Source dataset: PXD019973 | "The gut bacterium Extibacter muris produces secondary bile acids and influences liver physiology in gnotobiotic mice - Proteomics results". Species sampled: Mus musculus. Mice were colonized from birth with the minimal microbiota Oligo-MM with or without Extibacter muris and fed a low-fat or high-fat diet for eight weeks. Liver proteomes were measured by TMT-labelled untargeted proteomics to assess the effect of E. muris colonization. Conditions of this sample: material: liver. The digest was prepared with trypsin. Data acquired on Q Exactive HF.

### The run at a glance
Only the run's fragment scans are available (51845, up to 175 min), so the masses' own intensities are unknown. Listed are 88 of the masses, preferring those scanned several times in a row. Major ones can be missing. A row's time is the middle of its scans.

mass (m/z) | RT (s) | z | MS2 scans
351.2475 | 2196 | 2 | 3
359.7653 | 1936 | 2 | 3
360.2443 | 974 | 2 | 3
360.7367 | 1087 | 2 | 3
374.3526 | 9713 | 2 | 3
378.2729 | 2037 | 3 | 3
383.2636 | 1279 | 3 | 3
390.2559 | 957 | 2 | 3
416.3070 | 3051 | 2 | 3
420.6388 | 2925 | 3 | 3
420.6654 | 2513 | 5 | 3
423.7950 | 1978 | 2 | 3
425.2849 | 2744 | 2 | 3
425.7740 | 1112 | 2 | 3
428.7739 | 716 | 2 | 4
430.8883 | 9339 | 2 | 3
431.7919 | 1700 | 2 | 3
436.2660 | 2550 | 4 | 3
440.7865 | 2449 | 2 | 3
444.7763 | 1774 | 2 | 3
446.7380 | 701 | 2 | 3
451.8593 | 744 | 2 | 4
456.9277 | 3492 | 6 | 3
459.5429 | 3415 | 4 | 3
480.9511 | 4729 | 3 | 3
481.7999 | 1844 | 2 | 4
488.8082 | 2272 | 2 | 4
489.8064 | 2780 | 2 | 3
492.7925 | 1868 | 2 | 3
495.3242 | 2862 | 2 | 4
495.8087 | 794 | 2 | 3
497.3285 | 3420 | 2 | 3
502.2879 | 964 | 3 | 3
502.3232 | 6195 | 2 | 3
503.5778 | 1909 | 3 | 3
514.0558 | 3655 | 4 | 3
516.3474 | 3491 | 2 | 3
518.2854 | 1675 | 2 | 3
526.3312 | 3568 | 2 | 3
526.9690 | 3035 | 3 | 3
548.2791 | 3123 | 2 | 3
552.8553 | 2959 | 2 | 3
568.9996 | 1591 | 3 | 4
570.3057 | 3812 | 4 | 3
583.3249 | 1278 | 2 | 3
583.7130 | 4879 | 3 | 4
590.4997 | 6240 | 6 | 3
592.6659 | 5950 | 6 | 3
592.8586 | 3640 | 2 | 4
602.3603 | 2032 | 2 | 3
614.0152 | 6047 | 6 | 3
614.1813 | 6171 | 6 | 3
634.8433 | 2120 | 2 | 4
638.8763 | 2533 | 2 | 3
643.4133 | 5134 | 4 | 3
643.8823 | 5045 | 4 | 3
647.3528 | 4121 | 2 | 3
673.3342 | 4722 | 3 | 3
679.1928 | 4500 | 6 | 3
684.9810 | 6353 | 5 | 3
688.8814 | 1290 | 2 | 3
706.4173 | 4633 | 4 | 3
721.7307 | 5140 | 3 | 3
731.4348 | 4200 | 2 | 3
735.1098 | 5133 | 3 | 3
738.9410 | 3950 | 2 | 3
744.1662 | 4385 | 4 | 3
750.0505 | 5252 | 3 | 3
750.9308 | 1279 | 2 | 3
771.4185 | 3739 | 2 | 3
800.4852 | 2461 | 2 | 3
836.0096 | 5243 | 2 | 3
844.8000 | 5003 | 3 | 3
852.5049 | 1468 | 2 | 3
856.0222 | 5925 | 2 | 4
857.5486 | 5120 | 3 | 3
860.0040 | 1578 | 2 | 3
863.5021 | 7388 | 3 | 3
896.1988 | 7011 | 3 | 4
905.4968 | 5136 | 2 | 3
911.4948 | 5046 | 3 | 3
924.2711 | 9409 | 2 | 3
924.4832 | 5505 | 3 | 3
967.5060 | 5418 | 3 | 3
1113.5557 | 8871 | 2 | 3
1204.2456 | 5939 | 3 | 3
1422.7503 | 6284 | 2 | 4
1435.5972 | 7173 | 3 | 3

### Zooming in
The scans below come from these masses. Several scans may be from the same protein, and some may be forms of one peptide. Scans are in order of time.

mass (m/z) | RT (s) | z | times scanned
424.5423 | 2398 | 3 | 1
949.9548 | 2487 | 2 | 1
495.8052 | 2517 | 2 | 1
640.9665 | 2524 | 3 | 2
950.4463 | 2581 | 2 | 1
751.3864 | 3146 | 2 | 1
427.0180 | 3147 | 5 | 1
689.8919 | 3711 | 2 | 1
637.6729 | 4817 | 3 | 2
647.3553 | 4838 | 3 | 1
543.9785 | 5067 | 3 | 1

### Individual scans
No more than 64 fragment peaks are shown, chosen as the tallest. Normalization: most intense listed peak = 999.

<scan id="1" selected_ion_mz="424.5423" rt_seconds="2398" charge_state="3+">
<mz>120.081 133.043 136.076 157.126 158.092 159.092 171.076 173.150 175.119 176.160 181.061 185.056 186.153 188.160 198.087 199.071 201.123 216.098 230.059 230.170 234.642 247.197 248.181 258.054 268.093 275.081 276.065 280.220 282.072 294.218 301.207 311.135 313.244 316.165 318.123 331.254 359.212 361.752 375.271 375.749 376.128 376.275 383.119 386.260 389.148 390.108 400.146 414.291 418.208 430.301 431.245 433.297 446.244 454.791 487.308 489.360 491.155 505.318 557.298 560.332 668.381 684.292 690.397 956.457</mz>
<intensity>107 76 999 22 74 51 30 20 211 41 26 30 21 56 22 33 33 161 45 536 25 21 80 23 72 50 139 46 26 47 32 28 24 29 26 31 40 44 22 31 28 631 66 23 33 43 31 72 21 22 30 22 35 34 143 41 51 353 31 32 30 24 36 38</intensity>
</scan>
Best candidate: TNC[+57.0215]DLYEK[+229.1629]
Conf.: high
What each peak is: 376.28 (y1) | 505.32 (y2) | 668.38 (y3) | 216.10 (b2) | 376.13 (b3) | 491.16 (b4) | 487.31 (y2-H2O) | 198.09 (b2-H2O) | 199.07 (b2-NH3) | 275.08 (NC[+57.0215] internal) | 276.07 (C[+57.0215]D internal) | 389.15 (C[+57.0215]DL internal) | 390.11 (NC[+57.0215]D internal) | 133.04 (imm(C(cam))) | 136.08 (imm(Y)) | 230.17 (intact tag)

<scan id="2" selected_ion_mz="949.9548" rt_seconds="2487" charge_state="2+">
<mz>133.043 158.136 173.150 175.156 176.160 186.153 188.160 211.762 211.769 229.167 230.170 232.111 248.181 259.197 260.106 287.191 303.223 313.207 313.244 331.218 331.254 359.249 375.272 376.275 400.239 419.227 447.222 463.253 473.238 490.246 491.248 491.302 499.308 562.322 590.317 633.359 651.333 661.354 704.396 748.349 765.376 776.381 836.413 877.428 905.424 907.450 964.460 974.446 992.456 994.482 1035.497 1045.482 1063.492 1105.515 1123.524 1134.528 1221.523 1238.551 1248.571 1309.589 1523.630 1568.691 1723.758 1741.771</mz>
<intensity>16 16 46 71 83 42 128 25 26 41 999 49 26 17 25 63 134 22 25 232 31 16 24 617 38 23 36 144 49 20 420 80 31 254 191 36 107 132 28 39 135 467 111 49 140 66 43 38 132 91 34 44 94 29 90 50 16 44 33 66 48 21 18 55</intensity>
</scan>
Best candidate: [+229.1629]-TC[+57.0215]VADESAANC[+57.0215]DK[+229.1629]
Conf.: high
What each peak is: 376.28 (y1) | 491.30 (y2) | 651.33 (y3) | 765.38 (y4) | 836.41 (y5) | 907.45 (y6) | 994.48 (y7) | 1123.52 (y8) | 1238.55 (y9) | 1309.59 (y10) | 1568.69 (y12) | 331.22 (b1) | 491.25 (b2) | 590.32 (b3) | 661.35 (b4) | 776.38 (b5) | 905.42 (b6) | 992.46 (b7) | 1063.49 (b8) | 1134.53 (b9) | 1248.57 (b10) | 1523.63 (b12) | 359.25 (y1-NH3) | 748.35 (y4-NH3) | 1105.52 (y8-H2O) | 1221.52 (y9-NH3) | 473.24 (b2-H2O) | 974.45 (b7-H2O) | 1045.48 (b8-H2O) | 303.22 (a1) | 463.25 (a2) | 562.32 (a3) | 633.36 (a4) | 877.43 (a6) | 964.46 (a7) | 1035.50 (a8) | 232.11 (C[+57.0215]V-CO internal) | 260.11 (C[+57.0215]V internal) | 133.04 (imm(C(cam))) | 230.17 (intact tag)

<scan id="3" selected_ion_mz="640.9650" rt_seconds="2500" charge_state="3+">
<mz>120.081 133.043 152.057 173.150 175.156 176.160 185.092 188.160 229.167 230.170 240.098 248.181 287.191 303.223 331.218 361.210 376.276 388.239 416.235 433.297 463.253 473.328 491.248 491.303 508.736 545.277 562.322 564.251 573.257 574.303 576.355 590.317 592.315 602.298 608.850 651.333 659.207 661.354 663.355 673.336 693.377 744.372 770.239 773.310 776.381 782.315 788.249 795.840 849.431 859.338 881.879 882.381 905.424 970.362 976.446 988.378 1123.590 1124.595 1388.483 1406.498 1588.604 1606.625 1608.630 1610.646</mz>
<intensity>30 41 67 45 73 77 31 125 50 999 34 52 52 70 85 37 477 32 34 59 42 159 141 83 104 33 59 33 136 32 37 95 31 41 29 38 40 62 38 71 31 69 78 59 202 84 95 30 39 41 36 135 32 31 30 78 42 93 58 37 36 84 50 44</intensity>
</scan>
Best candidate: unidentified

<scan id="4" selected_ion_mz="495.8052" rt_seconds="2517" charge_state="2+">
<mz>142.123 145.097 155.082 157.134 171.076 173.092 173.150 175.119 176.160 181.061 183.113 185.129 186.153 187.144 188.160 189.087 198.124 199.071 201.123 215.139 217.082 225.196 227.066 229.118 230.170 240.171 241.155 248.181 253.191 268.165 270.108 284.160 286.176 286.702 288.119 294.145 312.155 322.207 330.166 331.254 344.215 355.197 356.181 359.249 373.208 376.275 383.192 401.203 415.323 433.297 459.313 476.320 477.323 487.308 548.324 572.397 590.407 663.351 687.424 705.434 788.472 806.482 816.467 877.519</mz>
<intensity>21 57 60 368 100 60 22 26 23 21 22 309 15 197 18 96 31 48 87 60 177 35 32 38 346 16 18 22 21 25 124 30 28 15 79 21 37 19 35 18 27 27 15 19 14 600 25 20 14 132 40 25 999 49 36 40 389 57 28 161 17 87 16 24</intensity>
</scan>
Best candidate: LATDLTK[+229.1629]
Conf.: high
What each peak is: 376.28 (y1) | 477.32 (y2) | 590.41 (y3) | 705.43 (y4) | 806.48 (y5) | 877.52 (y6) | 185.13 (b2) | 286.18 (b3) | 401.20 (b4) | 359.25 (y1-NH3) | 459.31 (y2-H2O) | 572.40 (y3-H2O) | 687.42 (y4-H2O) | 344.22 (y4-H2O 2+) | 788.47 (y5-H2O) | 268.17 (b3-H2O) | 383.19 (b4-H2O) | 157.13 (a2) | 373.21 (a4) | 145.10 (AT-CO internal) | 155.08 (AT-H2O internal) | 173.09 (AT internal) | 187.14 (LT-CO internal) | 189.09 (TD-CO internal) | 199.07 (TD-H2O internal) | 201.12 (DL-CO internal) | 215.14 (LT internal) | 217.08 (TD internal) | 229.12 (DL internal) | 270.11 (ATD-H2O internal) | 288.12 (ATD internal) | 312.16 (TDL-H2O internal) | 330.17 (TDL internal) | 230.17 (intact tag)

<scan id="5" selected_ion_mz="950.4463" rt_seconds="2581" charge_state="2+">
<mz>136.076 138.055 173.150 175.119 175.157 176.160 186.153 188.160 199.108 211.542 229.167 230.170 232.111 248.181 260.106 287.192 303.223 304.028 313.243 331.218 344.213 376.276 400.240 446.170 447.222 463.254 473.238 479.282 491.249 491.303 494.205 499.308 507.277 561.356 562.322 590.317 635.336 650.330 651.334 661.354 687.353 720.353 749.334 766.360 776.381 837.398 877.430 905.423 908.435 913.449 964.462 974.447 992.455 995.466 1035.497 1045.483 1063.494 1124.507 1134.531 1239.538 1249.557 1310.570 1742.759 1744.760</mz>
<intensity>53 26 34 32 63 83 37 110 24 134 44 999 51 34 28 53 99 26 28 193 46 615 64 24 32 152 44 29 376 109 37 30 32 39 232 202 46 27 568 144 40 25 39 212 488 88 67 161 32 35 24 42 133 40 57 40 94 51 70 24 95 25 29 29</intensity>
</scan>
Against scan 2, this peptide measures about 0.98 Da heavier. Shared peaks include that scan's b5, b6, b7, b8, b9, y1, y2 and y3. Moved by the same mass: scan 2's b10 to 1249.56, y4 to 766.36, y5 to 837.40, y6 to 908.44, y7 to 995.47.
Best candidate: [+229.1629]-TC[+57.0215]VADESAAN[+0.9840]C[+57.0215]DK[+229.1629]
Conf.: high
What each peak is: 376.28 (y1) | 491.30 (y2) | 651.33 (y3) | 766.36 (y4) | 837.40 (y5) | 908.44 (y6) | 995.47 (y7) | 1124.51 (y8) | 1239.54 (y9) | 1310.57 (y10) | 331.22 (b1) | 491.25 (b2) | 590.32 (b3) | 661.35 (b4) | 776.38 (b5) | 905.42 (b6) | 992.46 (b7) | 1063.49 (b8) | 1134.53 (b9) | 1249.56 (b10) | 749.33 (y4-NH3) | 473.24 (b2-H2O) | 974.45 (b7-H2O) | 1045.48 (b8-H2O) | 303.22 (a1) | 463.25 (a2) | 562.32 (a3) | 877.43 (a6) | 964.46 (a7) | 1035.50 (a8) | 232.11 (C[+57.0215]V-CO internal) | 260.11 (C[+57.0215]V internal) | 446.17 (C[+57.0215]VAD internal) | 230.17 (intact tag)

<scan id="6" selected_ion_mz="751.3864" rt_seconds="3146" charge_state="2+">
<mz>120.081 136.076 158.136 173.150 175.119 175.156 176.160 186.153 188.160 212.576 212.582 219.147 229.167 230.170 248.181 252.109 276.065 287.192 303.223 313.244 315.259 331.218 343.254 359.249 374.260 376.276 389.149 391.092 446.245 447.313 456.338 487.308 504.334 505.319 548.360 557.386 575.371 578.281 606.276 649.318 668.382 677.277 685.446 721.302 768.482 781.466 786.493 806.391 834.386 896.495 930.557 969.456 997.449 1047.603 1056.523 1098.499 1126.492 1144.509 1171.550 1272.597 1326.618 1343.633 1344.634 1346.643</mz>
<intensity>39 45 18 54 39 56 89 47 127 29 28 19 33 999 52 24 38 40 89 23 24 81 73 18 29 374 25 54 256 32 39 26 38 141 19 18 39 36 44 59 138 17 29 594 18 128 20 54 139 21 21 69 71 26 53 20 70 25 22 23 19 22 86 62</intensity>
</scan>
Against scan 1, the neutral mass is about 230.15 Da heavier. The peaks in common include scan 1's y1, y2 and y3. Moved by the same mass: scan 1's b2 to 446.25, b3 to 606.28, b4 to 721.30.
Best candidate: [+229.1629]-TN[+0.9840]C[+57.0215]DLYEK[+229.1629]
Conf.: high
What each peak is: 376.28 (y1) | 505.32 (y2) | 668.38 (y3) | 781.47 (y4) | 896.50 (y5) | 1056.52 (y6) | 1171.55 (y7) | 331.22 (b1) | 446.25 (b2) | 606.28 (b3) | 721.30 (b4) | 834.39 (b5) | 997.45 (b6) | 1126.49 (b7) | 359.25 (y1-NH3) | 487.31 (y2-H2O) | 303.22 (a1) | 578.28 (a3) | 806.39 (a5) | 969.46 (a6) | 1098.50 (a7) | 276.07 (N[+0.9840]C[+57.0215] internal) | 389.15 (C[+57.0215]DL internal) | 391.09 (N[+0.9840]C[+57.0215]D internal) | 136.08 (imm(Y)) | 230.17 (intact tag)

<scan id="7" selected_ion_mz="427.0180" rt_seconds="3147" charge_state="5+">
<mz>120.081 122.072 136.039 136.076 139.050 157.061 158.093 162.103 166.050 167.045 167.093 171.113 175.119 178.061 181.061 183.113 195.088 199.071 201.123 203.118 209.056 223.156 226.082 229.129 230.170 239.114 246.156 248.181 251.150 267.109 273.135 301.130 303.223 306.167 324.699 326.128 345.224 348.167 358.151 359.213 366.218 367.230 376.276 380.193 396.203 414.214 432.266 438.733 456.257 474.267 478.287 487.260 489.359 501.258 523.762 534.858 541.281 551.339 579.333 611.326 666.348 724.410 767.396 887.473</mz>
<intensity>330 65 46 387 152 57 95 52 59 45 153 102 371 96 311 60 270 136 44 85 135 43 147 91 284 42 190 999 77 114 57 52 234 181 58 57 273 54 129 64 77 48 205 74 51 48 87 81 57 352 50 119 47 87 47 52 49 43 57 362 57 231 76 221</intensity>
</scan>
Best candidate: [+229.1629]-ENPTTFMGHYLHEVAR
Conf.: high
What each peak is: 175.12 (y1) | 246.16 (y2) | 345.22 (y3) | 474.27 (y4) | 611.33 (y5) | 306.17 (y5 2+) | 724.41 (y6) | 887.47 (y7) | 541.28 (y9 2+) | 359.21 (b1) | 158.09 (y1-NH3) | 229.13 (y2-NH3) | 456.26 (y4-H2O) | 326.13 (MGH internal) | 358.15 (GHY internal) | 380.19 (LHE internal) | 414.21 (HYL internal) | 120.08 (imm(F)) | 136.08 (imm(Y)) | 230.17 (intact tag)

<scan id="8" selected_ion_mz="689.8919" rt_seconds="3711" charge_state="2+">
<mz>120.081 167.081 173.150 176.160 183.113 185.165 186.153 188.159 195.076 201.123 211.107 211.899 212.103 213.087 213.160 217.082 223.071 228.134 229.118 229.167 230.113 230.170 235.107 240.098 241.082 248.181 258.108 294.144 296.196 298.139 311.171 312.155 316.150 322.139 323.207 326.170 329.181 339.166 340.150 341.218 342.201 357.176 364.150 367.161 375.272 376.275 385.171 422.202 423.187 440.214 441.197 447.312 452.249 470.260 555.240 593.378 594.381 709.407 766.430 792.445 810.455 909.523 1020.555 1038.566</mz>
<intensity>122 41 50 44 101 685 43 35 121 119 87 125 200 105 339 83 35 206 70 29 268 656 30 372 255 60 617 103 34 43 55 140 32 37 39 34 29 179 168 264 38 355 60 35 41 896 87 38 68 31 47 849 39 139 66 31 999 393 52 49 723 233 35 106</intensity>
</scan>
Best candidate: LVQEVTDFAK[+229.1629]
Conf.: high
What each peak is: 376.28 (y1) | 447.31 (y2) | 594.38 (y3) | 709.41 (y4) | 810.46 (y5) | 909.52 (y6) | 1038.57 (y7) | 213.16 (b2) | 341.22 (b3) | 470.26 (b4) | 792.45 (y5-H2O) | 1020.56 (y7-H2O) | 323.21 (b3-H2O) | 452.25 (b4-H2O) | 185.17 (a2) | 183.11 (VT-H2O internal) | 201.12 (VT internal) | 211.11 (EV-H2O internal) | 217.08 (TD internal) | 228.13 (VQ internal) | 229.12 (EV internal) | 230.11 (QE-CO internal) | 240.10 (QE-H2O internal) | 258.11 (QE internal) | 298.14 (VTD-H2O internal) | 316.15 (VTD internal) | 339.17 (VQE-H2O internal) | 357.18 (VQE internal) | 364.15 (TDF internal) | 120.08 (imm(F)) | 230.17 (intact tag)

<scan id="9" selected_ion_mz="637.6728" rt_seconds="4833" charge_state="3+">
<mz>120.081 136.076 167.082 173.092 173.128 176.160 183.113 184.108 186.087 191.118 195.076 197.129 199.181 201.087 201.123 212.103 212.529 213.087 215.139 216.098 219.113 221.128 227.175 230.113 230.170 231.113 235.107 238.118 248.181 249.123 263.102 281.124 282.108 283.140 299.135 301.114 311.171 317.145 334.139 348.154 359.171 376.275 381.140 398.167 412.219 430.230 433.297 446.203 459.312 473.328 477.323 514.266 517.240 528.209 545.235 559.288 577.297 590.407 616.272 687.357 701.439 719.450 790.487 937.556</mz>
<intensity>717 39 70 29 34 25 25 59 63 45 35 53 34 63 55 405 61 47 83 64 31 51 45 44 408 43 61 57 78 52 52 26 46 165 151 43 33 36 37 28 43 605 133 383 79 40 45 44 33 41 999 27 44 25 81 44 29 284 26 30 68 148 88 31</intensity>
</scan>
Best candidate: LSQTFPNADFAEITK[+229.1629]
Conf.: high
What each peak is: 376.28 (y1) | 477.32 (y2) | 590.41 (y3) | 719.45 (y4) | 790.49 (y5) | 937.56 (y6) | 201.12 (b2) | 430.23 (b4) | 577.30 (b5) | 459.31 (y2-H2O) | 701.44 (y4-H2O) | 183.11 (b2-H2O) | 311.17 (b3-H2O) | 412.22 (b4-H2O) | 559.29 (b5-H2O) | 173.13 (a2) | 173.09 (AE-CO internal) | 184.11 (PN-CO internal) | 186.09 (NA internal) | 191.12 (FA-CO internal) | 197.13 (IT-H2O internal) | 201.09 (AE internal) | 212.10 (PN internal) | 215.14 (IT internal) | 216.10 (SQ internal) | 219.11 (FA internal) | 221.13 (TF-CO internal) | 230.11 (QT internal) | 231.11 (TF-H2O internal) | 235.11 (DF-CO internal) | 249.12 (TF internal) | 263.10 (DF internal) | 283.14 (PNA internal) | 299.14 (SQT-H2O internal) | 301.11 (NAD internal) | 317.15 (SQT internal) | 334.14 (ADF internal) | 348.15 (FAE internal) | 359.17 (FPN internal) | 398.17 (PNAD internal) | 545.24 (PNADF internal) | 616.27 (PNADFA internal) | 120.08 (imm(F)) | 230.17 (intact tag)

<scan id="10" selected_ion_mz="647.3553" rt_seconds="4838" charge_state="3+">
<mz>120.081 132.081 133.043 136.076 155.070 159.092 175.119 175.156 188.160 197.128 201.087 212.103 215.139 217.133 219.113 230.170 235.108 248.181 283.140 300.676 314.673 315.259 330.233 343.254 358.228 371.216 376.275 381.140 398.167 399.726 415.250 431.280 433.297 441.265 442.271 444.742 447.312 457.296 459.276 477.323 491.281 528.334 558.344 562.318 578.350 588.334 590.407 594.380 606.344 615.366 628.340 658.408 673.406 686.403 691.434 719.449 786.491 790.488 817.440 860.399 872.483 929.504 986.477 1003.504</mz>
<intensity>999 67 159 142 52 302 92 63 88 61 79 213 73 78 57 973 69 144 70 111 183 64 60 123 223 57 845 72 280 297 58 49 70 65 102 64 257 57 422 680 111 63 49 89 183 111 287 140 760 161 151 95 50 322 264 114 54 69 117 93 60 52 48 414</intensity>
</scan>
Relative to scan 9, this peptide measures about 29.05 Da heavier. Recurring here: that scan's y1, y2, y3, y4 and y5. Shifted by that mass: that scan's b4 to 459.28 (b2 here), b5 to 606.34 (b3 here).
Best candidate: [+229.1629]-QTFPNADFAEITK[+229.1629]
Conf.: high
What each peak is: 376.28 (y1) | 477.32 (y2) | 590.41 (y3) | 719.45 (y4) | 790.49 (y5) | 562.32 (y8 2+) | 358.23 (b1) | 459.28 (b2) | 606.34 (b3) | 817.44 (b5) | 1003.50 (b7) | 441.27 (b2-H2O) | 588.33 (b3-H2O) | 986.48 (b7-NH3) | 330.23 (a1) | 431.28 (a2) | 578.35 (a3) | 197.13 (IT-H2O internal) | 201.09 (AE internal) | 212.10 (PN internal) | 215.14 (IT internal) | 219.11 (FA internal) | 283.14 (PNA internal) | 398.17 (PNAD internal) | 120.08 (imm(F)) | 230.17 (intact tag)

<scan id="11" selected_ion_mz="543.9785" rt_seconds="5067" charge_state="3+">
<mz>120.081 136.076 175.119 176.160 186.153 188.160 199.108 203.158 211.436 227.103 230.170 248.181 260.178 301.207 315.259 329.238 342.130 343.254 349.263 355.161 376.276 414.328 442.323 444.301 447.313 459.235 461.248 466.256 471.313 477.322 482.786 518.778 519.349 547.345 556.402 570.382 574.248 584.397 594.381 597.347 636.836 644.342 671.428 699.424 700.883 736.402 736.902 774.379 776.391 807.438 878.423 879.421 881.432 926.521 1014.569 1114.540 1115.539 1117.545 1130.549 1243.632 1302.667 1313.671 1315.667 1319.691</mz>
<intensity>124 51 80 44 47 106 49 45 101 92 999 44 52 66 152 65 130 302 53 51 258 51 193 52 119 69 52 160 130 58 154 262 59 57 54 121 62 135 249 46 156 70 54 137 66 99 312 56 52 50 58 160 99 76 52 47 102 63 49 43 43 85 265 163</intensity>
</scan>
Against scan 8, this peptide measures about 251.14 Da heavier. Recurring here: scan 8's y1, y2 and y3.
Best candidate: [+229.1629]-LVQEVTDFAK[+229.1629] and a sodium ion in place of a proton (+21.982 Da), position not fixed by the fragments
Conf.: fairly high
What each peak is: 376.28 (y1) | 447.31 (y2) | 594.38 (y3) | 466.26 (y6 2+) | 644.34 (y9 2+) | 343.25 (b1) | 442.32 (b2) | 570.38 (b3) | 699.42 (b4) | 315.26 (a1) | 414.33 (a2) | 671.43 (a4) | 120.08 (imm(F)) | 230.17 (intact tag)

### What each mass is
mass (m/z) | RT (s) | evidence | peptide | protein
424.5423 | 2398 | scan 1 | TNC[+57.0215]DLYEK[+229.1629] | Alb
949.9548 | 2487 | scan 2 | [+229.1629]-TC[+57.0215]VADESAANC[+57.0215]DK[+229.1629] | Alb
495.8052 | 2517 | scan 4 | LATDLTK[+229.1629] | Alb
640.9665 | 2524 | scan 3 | unknown | -
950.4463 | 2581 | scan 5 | [+229.1629]-TC[+57.0215]VADESAAN[+0.9840]C[+57.0215]DK[+229.1629] | Alb
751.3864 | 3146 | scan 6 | [+229.1629]-TN[+0.9840]C[+57.0215]DLYEK[+229.1629] | Alb
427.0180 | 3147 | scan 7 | [+229.1629]-ENPTTFMGHYLHEVAR | Alb
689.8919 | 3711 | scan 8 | LVQEVTDFAK[+229.1629] | Alb
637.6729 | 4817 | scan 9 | LSQTFPNADFAEITK[+229.1629] | Alb
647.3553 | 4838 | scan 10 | [+229.1629]-QTFPNADFAEITK[+229.1629] | Alb
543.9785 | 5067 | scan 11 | [+229.1629]-LVQEVTDFAK[+229.1629] with a sodium ion in place of a proton (+21.982 Da); the site is not settled | Alb

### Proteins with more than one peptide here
- Scans 1, 2, 4, 5, 6, 7, 8, 9, 10 and 11: 7 peptides of Albumin (Alb, P07724). These scans cover residues 66-88, 153-168, 243-264 and 414-421 of its 608 residues.